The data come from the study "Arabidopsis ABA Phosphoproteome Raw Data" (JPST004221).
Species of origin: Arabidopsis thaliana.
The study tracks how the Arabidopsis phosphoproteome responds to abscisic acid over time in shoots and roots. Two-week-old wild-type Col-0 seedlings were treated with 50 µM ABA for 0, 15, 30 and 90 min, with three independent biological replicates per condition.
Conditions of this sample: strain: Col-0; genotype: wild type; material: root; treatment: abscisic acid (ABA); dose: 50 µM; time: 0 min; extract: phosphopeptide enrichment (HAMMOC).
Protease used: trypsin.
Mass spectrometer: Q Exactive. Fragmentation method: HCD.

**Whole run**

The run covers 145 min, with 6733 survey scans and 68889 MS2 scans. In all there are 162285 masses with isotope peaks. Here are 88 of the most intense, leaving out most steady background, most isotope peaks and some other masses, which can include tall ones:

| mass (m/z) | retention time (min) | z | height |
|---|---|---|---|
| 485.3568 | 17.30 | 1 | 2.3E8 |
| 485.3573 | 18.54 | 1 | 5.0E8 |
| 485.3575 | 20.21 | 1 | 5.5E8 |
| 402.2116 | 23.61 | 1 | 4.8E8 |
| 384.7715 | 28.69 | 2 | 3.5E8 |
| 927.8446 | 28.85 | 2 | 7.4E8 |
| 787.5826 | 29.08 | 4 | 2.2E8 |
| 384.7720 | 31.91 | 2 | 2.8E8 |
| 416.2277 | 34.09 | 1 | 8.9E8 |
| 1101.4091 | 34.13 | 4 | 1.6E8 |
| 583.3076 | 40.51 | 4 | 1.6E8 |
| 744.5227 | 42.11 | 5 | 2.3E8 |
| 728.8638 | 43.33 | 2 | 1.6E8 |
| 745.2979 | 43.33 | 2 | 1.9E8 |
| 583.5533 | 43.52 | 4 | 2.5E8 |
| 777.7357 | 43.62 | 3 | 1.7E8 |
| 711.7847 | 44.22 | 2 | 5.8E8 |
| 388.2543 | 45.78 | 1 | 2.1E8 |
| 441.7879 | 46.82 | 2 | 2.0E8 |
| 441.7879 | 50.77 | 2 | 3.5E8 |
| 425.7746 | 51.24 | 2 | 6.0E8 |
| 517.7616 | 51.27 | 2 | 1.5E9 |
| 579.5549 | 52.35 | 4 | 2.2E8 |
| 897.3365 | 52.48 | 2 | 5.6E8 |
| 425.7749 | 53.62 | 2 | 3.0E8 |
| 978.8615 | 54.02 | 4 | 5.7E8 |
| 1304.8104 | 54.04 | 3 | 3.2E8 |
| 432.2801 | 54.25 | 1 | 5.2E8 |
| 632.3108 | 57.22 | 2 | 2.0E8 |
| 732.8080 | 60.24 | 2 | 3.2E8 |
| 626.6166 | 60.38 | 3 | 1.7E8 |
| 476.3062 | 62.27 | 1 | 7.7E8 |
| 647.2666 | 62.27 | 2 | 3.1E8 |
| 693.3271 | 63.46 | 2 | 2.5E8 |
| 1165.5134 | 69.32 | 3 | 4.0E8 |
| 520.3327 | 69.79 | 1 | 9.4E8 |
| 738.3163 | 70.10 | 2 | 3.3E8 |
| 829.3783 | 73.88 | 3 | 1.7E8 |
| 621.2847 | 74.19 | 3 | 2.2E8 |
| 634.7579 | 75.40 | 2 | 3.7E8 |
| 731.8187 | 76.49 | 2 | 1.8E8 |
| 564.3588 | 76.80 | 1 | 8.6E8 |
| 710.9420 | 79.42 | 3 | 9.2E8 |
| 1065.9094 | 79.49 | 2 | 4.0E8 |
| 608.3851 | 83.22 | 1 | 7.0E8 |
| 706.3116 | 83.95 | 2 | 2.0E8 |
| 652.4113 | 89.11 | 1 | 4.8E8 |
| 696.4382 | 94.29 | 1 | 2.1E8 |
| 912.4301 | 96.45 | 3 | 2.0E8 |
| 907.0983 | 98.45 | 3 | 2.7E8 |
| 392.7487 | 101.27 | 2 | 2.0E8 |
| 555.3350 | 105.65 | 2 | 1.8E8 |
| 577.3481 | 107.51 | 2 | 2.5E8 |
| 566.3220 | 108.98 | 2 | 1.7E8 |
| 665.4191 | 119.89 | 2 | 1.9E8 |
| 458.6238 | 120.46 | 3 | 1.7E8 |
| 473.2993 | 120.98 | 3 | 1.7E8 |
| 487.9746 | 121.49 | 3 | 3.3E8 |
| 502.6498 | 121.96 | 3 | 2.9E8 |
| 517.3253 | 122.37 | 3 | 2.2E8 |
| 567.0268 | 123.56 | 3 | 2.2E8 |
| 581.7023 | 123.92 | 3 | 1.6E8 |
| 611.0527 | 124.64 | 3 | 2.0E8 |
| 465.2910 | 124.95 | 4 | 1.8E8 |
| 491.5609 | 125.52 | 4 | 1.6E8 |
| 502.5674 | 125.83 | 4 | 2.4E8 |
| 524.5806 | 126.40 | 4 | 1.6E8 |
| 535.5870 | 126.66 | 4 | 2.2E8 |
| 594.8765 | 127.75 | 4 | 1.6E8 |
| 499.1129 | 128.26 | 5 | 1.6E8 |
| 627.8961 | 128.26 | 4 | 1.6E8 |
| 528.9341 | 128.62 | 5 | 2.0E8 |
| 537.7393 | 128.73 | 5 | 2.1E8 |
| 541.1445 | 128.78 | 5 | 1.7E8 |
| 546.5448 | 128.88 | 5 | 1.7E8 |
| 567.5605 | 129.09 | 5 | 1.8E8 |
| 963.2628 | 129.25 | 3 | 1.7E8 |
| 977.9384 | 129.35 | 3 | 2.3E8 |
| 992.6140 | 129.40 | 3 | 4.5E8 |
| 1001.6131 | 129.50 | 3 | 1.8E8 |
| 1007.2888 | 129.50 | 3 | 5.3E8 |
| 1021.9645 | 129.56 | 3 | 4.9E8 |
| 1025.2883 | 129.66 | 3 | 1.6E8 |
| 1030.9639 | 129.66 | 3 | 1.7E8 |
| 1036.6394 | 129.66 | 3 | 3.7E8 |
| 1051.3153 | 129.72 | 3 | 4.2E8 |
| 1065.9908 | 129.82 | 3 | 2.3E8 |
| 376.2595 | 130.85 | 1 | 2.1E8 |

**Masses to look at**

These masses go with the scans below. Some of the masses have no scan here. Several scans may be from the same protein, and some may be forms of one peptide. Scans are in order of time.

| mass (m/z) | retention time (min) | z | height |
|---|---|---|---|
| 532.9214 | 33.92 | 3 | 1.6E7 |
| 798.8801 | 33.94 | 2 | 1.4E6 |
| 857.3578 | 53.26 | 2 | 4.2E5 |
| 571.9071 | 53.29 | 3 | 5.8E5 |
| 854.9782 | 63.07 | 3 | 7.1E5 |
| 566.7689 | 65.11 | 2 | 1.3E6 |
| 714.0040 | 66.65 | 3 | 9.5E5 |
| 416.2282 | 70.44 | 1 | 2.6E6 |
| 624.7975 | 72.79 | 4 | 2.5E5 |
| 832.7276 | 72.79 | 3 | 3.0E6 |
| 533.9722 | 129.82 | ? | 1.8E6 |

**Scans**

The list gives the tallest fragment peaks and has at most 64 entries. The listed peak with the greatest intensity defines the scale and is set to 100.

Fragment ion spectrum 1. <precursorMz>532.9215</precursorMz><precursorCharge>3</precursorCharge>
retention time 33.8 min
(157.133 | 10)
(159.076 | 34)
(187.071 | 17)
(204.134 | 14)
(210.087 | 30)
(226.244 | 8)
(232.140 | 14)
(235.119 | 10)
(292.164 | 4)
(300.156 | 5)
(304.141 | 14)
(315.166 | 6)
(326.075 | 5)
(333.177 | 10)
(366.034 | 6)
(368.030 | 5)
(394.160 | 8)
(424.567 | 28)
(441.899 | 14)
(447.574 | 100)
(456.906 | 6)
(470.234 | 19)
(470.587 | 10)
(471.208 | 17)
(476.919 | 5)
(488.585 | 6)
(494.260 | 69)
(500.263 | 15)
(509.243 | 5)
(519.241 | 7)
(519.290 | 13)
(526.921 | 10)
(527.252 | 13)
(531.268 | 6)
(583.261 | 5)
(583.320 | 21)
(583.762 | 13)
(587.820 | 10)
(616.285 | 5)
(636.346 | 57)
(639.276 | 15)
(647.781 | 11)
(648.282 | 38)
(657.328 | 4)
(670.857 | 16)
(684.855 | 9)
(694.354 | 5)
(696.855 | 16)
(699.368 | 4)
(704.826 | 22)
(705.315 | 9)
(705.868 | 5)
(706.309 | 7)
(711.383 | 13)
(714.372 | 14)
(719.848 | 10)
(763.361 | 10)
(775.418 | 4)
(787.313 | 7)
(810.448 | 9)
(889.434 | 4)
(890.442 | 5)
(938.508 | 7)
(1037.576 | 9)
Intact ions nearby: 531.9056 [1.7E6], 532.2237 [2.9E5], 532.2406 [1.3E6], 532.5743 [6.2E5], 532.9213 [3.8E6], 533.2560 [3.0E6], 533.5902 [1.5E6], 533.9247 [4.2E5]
Putative peptide: ASS(ph)PHVQVQLHEGK
Match probability: 99%
Could also be: none
Interpreted peaks: 204.13 is y2 | 333.18 is y3 | 470.23 is y4 | 583.32 is y5 | 292.16 is y5++ | 711.38 is y6 | 810.45 is y7 | 938.51 is y8 | 1037.58 is y9 | 519.29 is y9++ | 587.82 is y10++ | 636.35 is y11++ | 424.57 is y11+++ | 719.85 is y12++ | 763.36 is y13++ | 509.24 is y13+++ | 159.08 is b2 | 326.08 is b3 | 787.31 is b7 | 394.16 is b7++ | 315.17 is y3-H2O | 694.35 is y6-NH3 | 670.86 is y12-H3PO4++ | 714.37 is y13-H3PO4++ | 500.26 is precursor-H3PO4+++ | 526.92 is precursor-H2O+++ | 527.25 is precursor-NH3+++

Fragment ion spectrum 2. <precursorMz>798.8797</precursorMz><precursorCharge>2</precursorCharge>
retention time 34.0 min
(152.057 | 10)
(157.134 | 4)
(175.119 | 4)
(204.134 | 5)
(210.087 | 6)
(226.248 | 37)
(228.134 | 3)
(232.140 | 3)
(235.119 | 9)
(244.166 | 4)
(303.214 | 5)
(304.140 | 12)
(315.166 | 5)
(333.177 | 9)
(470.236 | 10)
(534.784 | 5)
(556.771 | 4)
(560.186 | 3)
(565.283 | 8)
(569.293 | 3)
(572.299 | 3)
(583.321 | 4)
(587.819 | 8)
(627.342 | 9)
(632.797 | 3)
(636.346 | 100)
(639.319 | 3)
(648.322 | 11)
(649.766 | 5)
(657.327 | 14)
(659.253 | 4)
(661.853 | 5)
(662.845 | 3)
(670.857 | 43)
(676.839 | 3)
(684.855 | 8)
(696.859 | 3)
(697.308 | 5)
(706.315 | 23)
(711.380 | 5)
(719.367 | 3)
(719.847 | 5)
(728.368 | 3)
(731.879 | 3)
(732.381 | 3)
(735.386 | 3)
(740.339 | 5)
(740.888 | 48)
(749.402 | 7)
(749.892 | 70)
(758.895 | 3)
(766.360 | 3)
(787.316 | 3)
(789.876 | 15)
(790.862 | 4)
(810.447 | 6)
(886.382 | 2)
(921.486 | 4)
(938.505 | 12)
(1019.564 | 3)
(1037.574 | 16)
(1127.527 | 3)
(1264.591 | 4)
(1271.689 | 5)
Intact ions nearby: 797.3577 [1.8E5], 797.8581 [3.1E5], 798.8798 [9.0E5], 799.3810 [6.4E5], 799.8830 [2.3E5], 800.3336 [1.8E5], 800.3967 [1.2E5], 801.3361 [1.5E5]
Same neutral mass as scan 1, at another charge and at about the same time. Shared peaks include that scan's y5, y6, y7, y8, y9, y10++, y11++ and y12++.
Putative peptide: ASS(ph)PHVQVQLHEGK
Match probability: 99%
Could also be: none
Interpreted peaks: 204.13 is y2 | 333.18 is y3 | 470.24 is y4 | 583.32 is y5 | 711.38 is y6 | 810.45 is y7 | 938.51 is y8 | 1037.57 is y9 | 587.82 is y10++ | 1271.69 is y11 | 636.35 is y11++ | 719.85 is y12++ | 560.19 is b5 | 659.25 is b6 | 787.32 is b7 | 886.38 is b8 | 1127.53 is b10 | 1264.59 is b11 | 632.80 is b11++ | 315.17 is y3-H2O | 921.49 is y8-NH3 | 1019.56 is y9-H2O | 627.34 is y11-H2O++ | 670.86 is y12-H3PO4++ | 648.32 is b12-H3PO4++ | 676.84 is b13-H3PO4++ | 749.89 is precursor-H3PO4++ | 789.88 is precursor-H2O++ | 228.13 is internal-VQ | 235.12 is internal-PH

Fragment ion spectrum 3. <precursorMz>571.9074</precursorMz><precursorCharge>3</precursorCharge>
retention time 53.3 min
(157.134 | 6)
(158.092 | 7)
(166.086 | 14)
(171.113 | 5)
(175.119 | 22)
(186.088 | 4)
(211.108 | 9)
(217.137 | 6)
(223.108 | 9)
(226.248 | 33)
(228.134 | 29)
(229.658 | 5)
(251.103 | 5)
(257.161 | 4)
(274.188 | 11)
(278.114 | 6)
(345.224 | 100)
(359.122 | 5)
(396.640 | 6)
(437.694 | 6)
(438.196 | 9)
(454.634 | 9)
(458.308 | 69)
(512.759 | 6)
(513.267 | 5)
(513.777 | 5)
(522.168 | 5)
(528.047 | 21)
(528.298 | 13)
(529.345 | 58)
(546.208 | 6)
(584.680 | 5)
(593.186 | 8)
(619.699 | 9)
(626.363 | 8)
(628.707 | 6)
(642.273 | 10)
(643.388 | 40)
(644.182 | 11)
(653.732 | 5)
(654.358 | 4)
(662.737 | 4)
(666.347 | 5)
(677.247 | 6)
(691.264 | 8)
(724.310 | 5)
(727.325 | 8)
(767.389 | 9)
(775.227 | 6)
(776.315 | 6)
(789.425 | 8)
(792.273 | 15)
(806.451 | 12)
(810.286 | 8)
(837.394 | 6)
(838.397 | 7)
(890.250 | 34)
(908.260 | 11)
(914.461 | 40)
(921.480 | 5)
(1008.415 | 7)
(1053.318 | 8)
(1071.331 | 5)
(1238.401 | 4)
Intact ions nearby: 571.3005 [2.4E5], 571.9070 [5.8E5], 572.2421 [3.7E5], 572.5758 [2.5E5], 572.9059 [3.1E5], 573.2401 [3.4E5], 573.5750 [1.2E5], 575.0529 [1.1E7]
Putative peptide: ENS(ph)HNMDYNAIAVR
Match probability: 99%
Could also be: none
Interpreted peaks: 175.12 is y1 | 274.19 is y2 | 345.22 is y3 | 458.31 is y4 | 229.66 is y4++ | 529.35 is y5 | 643.39 is y6 | 806.45 is y7 | 921.48 is y8 | 908.26 is b7 | 454.63 is b7++ | 1071.33 is b8 | 593.19 is b9++ | 628.71 is b10++ | 158.09 is y1-NH3 | 257.16 is y2-NH3 | 626.36 is y6-NH3 | 789.43 is y7-NH3 | 644.18 is b5-H2O | 775.23 is b6-H2O | 810.29 is b7-H3PO4 | 890.25 is b7-H2O | 1053.32 is b8-H2O | 1238.40 is b10-H2O | 619.70 is b10-H2O++ | 171.11 is internal-AV | 186.09 is internal-NA | 278.11 is internal-YN

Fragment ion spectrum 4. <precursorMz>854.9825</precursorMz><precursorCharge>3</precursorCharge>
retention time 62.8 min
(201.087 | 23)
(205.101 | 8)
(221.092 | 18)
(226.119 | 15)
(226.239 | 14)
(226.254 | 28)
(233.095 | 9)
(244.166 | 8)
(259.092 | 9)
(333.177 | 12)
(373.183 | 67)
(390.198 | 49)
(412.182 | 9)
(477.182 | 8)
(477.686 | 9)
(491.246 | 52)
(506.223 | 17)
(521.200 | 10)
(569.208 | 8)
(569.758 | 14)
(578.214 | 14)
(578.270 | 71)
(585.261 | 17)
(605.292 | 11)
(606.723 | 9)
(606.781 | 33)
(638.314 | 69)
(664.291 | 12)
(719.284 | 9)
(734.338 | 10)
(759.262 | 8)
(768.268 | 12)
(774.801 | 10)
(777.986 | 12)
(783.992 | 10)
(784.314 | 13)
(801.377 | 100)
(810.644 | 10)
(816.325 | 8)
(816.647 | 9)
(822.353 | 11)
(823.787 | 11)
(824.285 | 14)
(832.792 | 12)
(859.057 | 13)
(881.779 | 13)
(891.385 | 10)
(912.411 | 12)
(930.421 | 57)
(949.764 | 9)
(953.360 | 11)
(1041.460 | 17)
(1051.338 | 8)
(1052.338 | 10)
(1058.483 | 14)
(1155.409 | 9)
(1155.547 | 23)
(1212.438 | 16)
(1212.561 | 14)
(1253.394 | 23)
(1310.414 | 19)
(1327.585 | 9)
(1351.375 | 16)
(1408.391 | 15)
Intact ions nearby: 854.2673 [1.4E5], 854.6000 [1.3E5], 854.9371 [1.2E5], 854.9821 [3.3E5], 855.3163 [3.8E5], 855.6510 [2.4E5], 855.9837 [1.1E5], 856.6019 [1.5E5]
Putative peptide: RSEPDS(ph)DS(ph)DSDGPQEYFTGGEK
Match probability: 90%
Could also be: RSEPDS(ph)DSDS(ph)DGPQEYFTGGEK (prob. 5%)
The site of the modification is ambiguous.
Interpreted peaks, assuming the first: 333.18 is y3 | 390.20 is y4 | 491.25 is y5 | 638.31 is y6 | 801.38 is y7 | 930.42 is y8 | 1058.48 is y9 | 578.27 is y10++ | 1212.56 is y11 | 606.78 is y11++ | 1327.59 is y12 | 664.29 is y12++ | 373.18 is b3 | 585.26 is b5 | 1351.38 is b11 | 1408.39 is b12 | 881.78 is b15++ | 912.41 is y8-H2O | 1041.46 is y9-NH3 | 569.76 is y10-NH3++ | 1051.34 is b9-H3PO4 | 1253.39 is b11-H3PO4 | 1310.41 is b12-H3PO4 | 768.27 is b14-H3PO4++ | 832.79 is b15-H3PO4++ | 226.12 is internal-PQ | 412.18 is internal-GPQE | 1052.34 is b9-H3PO4 iso1

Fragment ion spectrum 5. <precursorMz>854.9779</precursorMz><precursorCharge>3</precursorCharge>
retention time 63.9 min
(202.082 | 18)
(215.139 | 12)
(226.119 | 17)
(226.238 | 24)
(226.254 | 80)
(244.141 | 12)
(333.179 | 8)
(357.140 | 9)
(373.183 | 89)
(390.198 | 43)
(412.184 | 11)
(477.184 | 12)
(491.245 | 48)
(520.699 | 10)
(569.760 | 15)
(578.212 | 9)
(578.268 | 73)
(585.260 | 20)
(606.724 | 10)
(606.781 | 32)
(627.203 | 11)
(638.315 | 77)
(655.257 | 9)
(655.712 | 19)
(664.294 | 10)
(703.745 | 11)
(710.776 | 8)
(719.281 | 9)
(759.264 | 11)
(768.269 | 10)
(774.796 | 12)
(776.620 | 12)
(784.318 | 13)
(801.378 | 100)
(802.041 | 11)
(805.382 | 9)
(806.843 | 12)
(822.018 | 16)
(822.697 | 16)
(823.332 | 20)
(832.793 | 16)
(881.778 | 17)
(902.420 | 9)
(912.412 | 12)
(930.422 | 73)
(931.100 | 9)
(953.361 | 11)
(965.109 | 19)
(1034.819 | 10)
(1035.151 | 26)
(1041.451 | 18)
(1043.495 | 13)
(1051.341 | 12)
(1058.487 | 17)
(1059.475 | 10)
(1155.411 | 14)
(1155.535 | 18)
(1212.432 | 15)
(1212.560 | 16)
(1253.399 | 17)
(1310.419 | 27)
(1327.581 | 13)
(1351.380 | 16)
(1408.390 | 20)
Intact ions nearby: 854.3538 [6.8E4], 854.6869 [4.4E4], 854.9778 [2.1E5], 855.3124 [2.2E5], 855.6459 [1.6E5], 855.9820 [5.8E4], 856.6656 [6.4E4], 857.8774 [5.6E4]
Same precursor as scan 4. Recurring here: scan 4's y7, y8, y9, y10++, y11, y11++, y12 and y12++.
Putative peptide: RSEPDS(ph)DS(ph)DSDGPQEYFTGGEK
Match probability: 95%
Could also be: none
Interpreted peaks: 333.18 is y3 | 390.20 is y4 | 491.25 is y5 | 638.32 is y6 | 801.38 is y7 | 930.42 is y8 | 1058.49 is y9 | 1155.54 is y10 | 578.27 is y10++ | 1212.56 is y11 | 606.78 is y11++ | 1327.58 is y12 | 664.29 is y12++ | 244.14 is b2 | 373.18 is b3 | 585.26 is b5 | 1351.38 is b11 | 1408.39 is b12 | 881.78 is b15++ | 912.41 is y8-H2O | 1041.45 is y9-NH3 | 569.76 is y10-NH3++ | 1051.34 is b9-H3PO4 | 1253.40 is b11-H3PO4 | 627.20 is b11-H3PO4++ | 1310.42 is b12-H3PO4 | 655.71 is b12-H3PO4++ | 768.27 is b14-H3PO4++ | 832.79 is b15-H3PO4++ | 226.12 is internal-PQ | 357.14 is internal-SDGP | 412.18 is internal-GPQE

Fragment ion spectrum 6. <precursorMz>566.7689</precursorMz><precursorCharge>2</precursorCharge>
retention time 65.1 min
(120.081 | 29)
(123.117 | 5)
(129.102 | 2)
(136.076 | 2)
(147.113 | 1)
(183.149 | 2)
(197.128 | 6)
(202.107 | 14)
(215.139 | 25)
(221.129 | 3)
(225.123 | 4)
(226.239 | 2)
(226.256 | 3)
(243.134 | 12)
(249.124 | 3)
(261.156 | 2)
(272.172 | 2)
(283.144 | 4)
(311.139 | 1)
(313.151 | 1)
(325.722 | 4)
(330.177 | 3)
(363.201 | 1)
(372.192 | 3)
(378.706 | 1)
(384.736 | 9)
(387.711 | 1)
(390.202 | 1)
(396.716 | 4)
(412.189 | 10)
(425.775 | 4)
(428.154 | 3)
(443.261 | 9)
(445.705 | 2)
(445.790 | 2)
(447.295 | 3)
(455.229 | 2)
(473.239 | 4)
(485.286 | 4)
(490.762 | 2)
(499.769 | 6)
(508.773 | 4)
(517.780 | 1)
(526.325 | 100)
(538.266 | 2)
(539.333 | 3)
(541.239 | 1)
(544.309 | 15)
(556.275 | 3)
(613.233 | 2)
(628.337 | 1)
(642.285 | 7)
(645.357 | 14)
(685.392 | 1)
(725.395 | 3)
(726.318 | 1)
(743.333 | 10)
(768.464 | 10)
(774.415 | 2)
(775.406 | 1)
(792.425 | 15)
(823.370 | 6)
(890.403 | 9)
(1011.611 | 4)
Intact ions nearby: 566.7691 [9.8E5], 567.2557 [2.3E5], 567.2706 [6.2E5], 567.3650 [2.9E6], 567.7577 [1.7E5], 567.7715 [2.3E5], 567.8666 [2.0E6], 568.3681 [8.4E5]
Putative peptide: ELFTTLS(ph)NK
Match probability: 99%
Could also be: none
Interpreted peaks: 147.11 is y1 | 261.16 is y2 | 428.15 is y3 | 541.24 is y4 | 642.29 is y5 | 743.33 is y6 | 890.40 is y7 | 445.71 is y7++ | 243.13 is b2 | 390.20 is b3 | 129.10 is y1-H2O | 330.18 is y3-H3PO4 | 443.26 is y4-H3PO4 | 544.31 is y5-H3PO4 | 645.36 is y6-H3PO4 | 792.43 is y7-H3PO4 | 396.72 is y7-H3PO4++ | 225.12 is b2-H2O | 372.19 is b3-H2O | 473.24 is b4-H2O | 215.14 is a2 | 517.78 is precursor-H3PO4++ | 221.13 is internal-FT-CO | 249.12 is internal-FT | 120.08 is immonium F

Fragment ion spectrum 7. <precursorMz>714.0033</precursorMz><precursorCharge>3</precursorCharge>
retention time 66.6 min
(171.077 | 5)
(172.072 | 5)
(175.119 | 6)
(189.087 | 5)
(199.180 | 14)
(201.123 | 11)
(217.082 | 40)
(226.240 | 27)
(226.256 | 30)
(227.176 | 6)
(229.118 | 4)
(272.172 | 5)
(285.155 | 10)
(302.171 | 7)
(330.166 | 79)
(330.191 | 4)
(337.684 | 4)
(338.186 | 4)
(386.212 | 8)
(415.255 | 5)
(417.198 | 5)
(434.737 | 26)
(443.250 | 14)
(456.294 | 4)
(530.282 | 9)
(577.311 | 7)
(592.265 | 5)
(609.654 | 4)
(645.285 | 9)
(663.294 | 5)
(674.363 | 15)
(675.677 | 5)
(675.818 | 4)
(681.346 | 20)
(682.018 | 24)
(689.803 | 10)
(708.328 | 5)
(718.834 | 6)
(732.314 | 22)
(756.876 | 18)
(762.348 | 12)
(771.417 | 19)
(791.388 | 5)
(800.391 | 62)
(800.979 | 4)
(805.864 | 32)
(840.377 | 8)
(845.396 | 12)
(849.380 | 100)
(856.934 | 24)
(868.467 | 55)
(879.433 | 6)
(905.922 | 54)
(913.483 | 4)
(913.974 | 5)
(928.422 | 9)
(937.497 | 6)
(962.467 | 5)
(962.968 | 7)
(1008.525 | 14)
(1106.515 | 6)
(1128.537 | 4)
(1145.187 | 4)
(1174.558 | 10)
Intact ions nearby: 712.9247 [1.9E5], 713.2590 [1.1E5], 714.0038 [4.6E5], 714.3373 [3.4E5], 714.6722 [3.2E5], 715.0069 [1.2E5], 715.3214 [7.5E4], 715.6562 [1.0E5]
Putative peptide: TDIISSSSDKAS(ph)PPPPSAFR
Match probability: 99%
Could also be: none
Interpreted peaks: 175.12 is y1 | 577.31 is y5 | 674.36 is y6 | 337.68 is y6++ | 771.42 is y7 | 386.21 is y7++ | 868.47 is y8 | 434.74 is y8++ | 718.83 is y13++ | 762.35 is y14++ | 805.86 is y15++ | 849.38 is y16++ | 905.92 is y17++ | 962.47 is y18++ | 217.08 is b2 | 330.17 is b3 | 443.25 is b4 | 530.28 is b5 | 937.50 is y9-H3PO4 | 1008.53 is y10-H3PO4 | 756.88 is y15-H3PO4++ | 800.39 is y16-H3PO4++ | 840.38 is y16-H2O++ | 856.93 is y17-H3PO4++ | 913.48 is y18-H3PO4++ | 1174.56 is b12-H3PO4 | 189.09 is a2 | 302.17 is a3 | 415.26 is a4 | 681.35 is precursor-H3PO4+++ | 708.33 is precursor-NH3+++ | 199.18 is internal-II-CO | 201.12 is internal-IS | 227.18 is internal-II | 229.12 is internal-DI | 962.97 is y18++ iso1

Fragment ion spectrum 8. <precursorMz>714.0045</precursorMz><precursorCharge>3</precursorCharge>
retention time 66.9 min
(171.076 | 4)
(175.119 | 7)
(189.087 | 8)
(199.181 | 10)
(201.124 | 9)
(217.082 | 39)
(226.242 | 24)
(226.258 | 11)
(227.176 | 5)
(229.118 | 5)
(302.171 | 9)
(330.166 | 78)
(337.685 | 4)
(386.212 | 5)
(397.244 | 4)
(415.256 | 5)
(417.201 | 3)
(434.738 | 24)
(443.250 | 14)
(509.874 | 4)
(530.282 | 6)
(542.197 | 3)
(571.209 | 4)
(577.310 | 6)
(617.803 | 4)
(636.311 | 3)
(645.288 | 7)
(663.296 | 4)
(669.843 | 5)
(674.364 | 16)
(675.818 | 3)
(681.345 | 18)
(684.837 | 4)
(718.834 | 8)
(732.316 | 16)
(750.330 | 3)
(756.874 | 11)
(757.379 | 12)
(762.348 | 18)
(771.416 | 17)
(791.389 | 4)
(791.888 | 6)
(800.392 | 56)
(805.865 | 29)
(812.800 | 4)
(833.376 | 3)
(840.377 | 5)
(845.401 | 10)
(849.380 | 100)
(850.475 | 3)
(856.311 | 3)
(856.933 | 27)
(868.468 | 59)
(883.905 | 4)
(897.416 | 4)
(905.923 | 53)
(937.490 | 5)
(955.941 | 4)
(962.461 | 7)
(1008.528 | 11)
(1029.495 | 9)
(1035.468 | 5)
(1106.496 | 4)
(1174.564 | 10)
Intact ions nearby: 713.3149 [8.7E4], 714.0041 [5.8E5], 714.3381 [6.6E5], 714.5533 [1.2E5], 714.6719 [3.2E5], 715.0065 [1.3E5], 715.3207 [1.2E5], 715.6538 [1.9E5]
The same precursor as scan 7 and at about the same time. Recurring here: that scan's y8, y8++, y13++, y14++, y15++, y16++, y17++ and y18++.
Putative peptide: TDIISSSSDKAS(ph)PPPPSAFR
Match probability: 99%
Could also be: none
Interpreted peaks: 175.12 is y1 | 577.31 is y5 | 674.36 is y6 | 337.69 is y6++ | 771.42 is y7 | 386.21 is y7++ | 868.47 is y8 | 434.74 is y8++ | 1035.47 is y9 | 1106.50 is y10 | 617.80 is y11++ | 718.83 is y13++ | 762.35 is y14++ | 805.87 is y15++ | 849.38 is y16++ | 905.92 is y17++ | 962.46 is y18++ | 217.08 is b2 | 330.17 is b3 | 443.25 is b4 | 530.28 is b5 | 937.49 is y9-H3PO4 | 1008.53 is y10-H3PO4 | 669.84 is y13-H3PO4++ | 756.87 is y15-H3PO4++ | 800.39 is y16-H3PO4++ | 840.38 is y16-H2O++ | 856.93 is y17-H3PO4++ | 897.42 is y17-NH3++ | 1174.56 is b12-H3PO4 | 636.31 is b13-H3PO4++ | 684.84 is b14-H3PO4++ | 189.09 is a2 | 302.17 is a3 | 415.26 is a4 | 681.35 is precursor-H3PO4+++ | 199.18 is internal-II-CO | 201.12 is internal-IS | 227.18 is internal-II | 229.12 is internal-DI | 757.38 is y15-H3PO4++ iso1

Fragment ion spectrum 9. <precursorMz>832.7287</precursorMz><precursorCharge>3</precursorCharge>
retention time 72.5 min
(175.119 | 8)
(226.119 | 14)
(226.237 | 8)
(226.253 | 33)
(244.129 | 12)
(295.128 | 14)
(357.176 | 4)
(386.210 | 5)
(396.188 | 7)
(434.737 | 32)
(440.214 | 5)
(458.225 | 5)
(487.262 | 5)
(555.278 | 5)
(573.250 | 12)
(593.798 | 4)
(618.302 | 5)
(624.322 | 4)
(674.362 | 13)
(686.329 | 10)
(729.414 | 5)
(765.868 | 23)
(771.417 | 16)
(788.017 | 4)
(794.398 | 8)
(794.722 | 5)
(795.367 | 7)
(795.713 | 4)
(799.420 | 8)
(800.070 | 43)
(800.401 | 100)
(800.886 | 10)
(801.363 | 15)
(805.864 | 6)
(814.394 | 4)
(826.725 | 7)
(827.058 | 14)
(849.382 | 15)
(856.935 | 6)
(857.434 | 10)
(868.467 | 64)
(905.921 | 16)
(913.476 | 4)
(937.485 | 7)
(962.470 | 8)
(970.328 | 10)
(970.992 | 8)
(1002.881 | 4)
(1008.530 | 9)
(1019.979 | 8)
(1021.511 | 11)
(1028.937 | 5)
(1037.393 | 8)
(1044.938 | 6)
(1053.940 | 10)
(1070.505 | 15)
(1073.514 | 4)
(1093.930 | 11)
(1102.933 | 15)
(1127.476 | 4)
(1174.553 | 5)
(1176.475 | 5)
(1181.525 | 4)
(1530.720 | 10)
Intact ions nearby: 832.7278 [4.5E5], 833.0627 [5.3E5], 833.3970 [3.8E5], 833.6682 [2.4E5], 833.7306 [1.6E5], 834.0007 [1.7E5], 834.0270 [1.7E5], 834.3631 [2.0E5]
Compared with scan 8, this peptide measures about 356.17 Da heavier. Shared peaks include that scan's y7, y7++, y8, y8++, y15++, y16++, y17++ and y18++. Moved by the same mass: that scan's b2 to 573.25 (b5 here), b3 to 686.33 (b6 here), b4 to 799.42 (b7 here).
Putative peptide: (ac)-ADKTDIISSSSDKAS(ph)PPPPSAFR
Match probability: 98%
Could also be: none
Interpreted peaks: 175.12 is y1 | 674.36 is y6 | 771.42 is y7 | 386.21 is y7++ | 868.47 is y8 | 434.74 is y8++ | 805.86 is y15++ | 849.38 is y16++ | 905.92 is y17++ | 962.47 is y18++ | 1019.98 is y19++ | 1070.51 is y20++ | 357.18 is b3 | 458.23 is b4 | 573.25 is b5 | 686.33 is b6 | 799.42 is b7 | 937.49 is y9-H3PO4 | 1008.53 is y10-H3PO4 | 856.94 is y17-H3PO4++ | 913.48 is y18-H3PO4++ | 970.99 is y19-H3PO4++ | 1021.51 is y20-H3PO4++ | 440.21 is b4-H2O | 1530.72 is b15-H3PO4 | 765.87 is b15-H3PO4++ | 814.39 is b16-H3PO4++ | 800.07 is precursor-H3PO4+++ | 826.73 is precursor-H2O+++ | 827.06 is precursor-NH3+++ | 244.13 is internal-DK | 800.40 is precursor-H3PO4+++ iso1 | 857.43 is y17-H3PO4++ iso1

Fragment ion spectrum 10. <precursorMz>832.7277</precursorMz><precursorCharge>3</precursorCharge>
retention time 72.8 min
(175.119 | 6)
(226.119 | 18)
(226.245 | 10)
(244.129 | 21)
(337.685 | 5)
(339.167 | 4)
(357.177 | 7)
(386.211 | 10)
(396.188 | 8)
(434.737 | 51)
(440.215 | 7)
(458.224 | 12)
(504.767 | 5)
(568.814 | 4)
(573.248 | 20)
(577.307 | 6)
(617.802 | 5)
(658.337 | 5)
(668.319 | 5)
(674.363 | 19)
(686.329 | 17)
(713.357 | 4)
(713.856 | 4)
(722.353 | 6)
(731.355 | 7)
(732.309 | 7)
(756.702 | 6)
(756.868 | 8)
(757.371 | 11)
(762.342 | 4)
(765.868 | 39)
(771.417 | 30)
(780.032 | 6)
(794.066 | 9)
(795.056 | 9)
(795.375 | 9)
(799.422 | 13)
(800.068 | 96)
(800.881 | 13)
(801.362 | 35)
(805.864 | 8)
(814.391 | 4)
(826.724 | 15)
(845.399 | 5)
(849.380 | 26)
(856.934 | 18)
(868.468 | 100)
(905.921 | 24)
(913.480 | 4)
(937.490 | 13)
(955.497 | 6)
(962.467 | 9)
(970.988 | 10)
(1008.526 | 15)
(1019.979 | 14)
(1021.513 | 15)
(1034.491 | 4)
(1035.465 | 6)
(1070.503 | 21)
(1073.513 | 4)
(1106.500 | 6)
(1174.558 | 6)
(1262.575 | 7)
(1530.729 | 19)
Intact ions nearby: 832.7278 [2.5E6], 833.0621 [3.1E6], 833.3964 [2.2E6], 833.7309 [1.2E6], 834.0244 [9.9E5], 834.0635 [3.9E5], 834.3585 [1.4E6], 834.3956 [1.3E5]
The same precursor as scan 9 and at about the same time. The peaks in common include that scan's y8, y8++, y15++, y16++, y17++, y18++, y19++ and y20++.
Putative peptide: (ac)-ADKTDIISSSSDKAS(ph)PPPPSAFR
Match probability: 99%
Could also be: none
Interpreted peaks: 175.12 is y1 | 577.31 is y5 | 674.36 is y6 | 337.69 is y6++ | 771.42 is y7 | 386.21 is y7++ | 868.47 is y8 | 434.74 is y8++ | 1035.47 is y9 | 1106.50 is y10 | 617.80 is y11++ | 762.34 is y14++ | 805.86 is y15++ | 849.38 is y16++ | 905.92 is y17++ | 962.47 is y18++ | 1019.98 is y19++ | 1070.50 is y20++ | 756.70 is y21+++ | 357.18 is b3 | 458.22 is b4 | 573.25 is b5 | 686.33 is b6 | 799.42 is b7 | 1262.58 is b12 | 731.36 is b14++ | 937.49 is y9-H3PO4 | 1008.53 is y10-H3PO4 | 504.77 is y10-H3PO4++ | 568.81 is y11-H3PO4++ | 713.36 is y14-H3PO4++ | 756.87 is y15-H3PO4++ | 856.93 is y17-H3PO4++ | 913.48 is y18-H3PO4++ | 970.99 is y19-H3PO4++ | 1021.51 is y20-H3PO4++ | 339.17 is b3-H2O | 440.22 is b4-H2O | 668.32 is b6-H2O | 722.35 is b14-H2O++ | 1530.73 is b15-H3PO4 | 765.87 is b15-H3PO4++ | 814.39 is b16-H3PO4++ | 658.34 is a6 | 800.07 is precursor-H3PO4+++ | 826.72 is precursor-H2O+++ | 244.13 is internal-DK | 713.86 is y14-H3PO4++ iso1 | 757.37 is y15-H3PO4++ iso1

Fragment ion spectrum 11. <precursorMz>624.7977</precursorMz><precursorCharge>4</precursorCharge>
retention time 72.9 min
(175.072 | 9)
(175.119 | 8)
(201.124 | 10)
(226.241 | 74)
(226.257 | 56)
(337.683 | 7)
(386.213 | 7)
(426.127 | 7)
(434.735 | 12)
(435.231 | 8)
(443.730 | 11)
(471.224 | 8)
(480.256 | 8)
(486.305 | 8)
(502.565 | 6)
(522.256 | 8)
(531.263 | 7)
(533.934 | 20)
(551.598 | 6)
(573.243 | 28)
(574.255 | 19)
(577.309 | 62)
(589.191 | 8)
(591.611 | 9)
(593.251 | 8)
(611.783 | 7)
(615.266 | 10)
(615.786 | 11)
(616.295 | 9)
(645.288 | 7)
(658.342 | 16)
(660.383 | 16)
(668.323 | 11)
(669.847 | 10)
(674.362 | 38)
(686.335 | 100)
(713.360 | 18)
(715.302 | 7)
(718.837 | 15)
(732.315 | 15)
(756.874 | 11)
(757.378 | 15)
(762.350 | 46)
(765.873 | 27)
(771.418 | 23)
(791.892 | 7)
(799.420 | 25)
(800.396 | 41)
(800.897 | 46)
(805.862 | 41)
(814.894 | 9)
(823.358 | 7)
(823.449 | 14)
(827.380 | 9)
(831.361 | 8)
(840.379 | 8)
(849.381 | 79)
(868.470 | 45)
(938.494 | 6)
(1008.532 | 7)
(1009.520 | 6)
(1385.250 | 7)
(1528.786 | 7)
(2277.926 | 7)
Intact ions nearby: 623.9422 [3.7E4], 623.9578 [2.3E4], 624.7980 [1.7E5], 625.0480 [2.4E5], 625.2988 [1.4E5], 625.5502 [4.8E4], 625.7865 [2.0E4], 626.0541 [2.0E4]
Same neutral mass as scan 10, at another charge and at about the same time. Shared peaks include scan 10's y6++, y7, y7++, y8, y8++, y14++, y15++ and y16++.
Putative peptide: (ac)-ADKTDIISSSSDKAS(ph)PPPPSAFR
Match probability: 90%
Could also be: (ac)-ADKTDIISSSS(ph)DKASPPPPSAFR (prob. 10%)
The site of the modification is ambiguous.
Interpreted peaks, assuming the first: 175.12 is y1 | 480.26 is y4 | 577.31 is y5 | 674.36 is y6 | 337.68 is y6++ | 771.42 is y7 | 386.21 is y7++ | 868.47 is y8 | 434.74 is y8++ | 718.84 is y13++ | 762.35 is y14++ | 805.86 is y15++ | 849.38 is y16++ | 686.34 is b6 | 799.42 is b7 | 443.73 is b8++ | 1008.53 is y10-H3PO4 | 669.85 is y13-H3PO4++ | 713.36 is y14-H3PO4++ | 756.87 is y15-H3PO4++ | 800.40 is y16-H3PO4++ | 840.38 is y16-H2O++ | 668.32 is b6-H2O | 765.87 is b15-H3PO4++ | 658.34 is a6 | 175.07 is internal-SS | 201.12 is internal-IS | 757.38 is y15-H3PO4++ iso1 | 800.90 is y16-H3PO4++ iso1

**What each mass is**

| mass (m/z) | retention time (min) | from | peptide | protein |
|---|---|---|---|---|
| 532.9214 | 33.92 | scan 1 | ASS(ph)PHVQVQLHEGK | At3g47200 |
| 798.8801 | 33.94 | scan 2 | ASS(ph)PHVQVQLHEGK | At3g47200 |
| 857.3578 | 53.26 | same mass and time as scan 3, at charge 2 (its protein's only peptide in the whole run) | ENS(ph)HNMDYNAIAVR | At1g08700 (rests on one peptide) |
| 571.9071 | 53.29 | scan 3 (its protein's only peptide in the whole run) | ENS(ph)HNMDYNAIAVR | At1g08700 (rests on one peptide) |
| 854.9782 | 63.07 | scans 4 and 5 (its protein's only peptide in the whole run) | RSEPDS(ph)DS(ph)DSDGPQEYFTGGEK | PUX3 (rests on one peptide) |
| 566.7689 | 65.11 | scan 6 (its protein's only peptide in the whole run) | ELFTTLS(ph)NK | At1g49000 (Q9M9A2) (rests on one peptide) |
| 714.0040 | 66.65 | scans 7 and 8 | TDIISSSSDKAS(ph)PPPPSAFR | At3g47200 |
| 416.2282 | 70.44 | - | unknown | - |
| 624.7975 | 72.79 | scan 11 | (ac)-ADKTDIISSSSDKAS(ph)PPPPSAFR (site uncertain) | At3g47200 |
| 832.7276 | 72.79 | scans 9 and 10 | (ac)-ADKTDIISSSSDKAS(ph)PPPPSAFR | At3g47200 |
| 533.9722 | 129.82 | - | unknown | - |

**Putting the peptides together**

- Scans 1, 2, 7, 8, 9, 10 and 11: 3 peptides of UPF0481 protein At3g47200 (At3g47200, Q9SD53). These scans cover residues 2-24 and 251-264 of its 476 residues.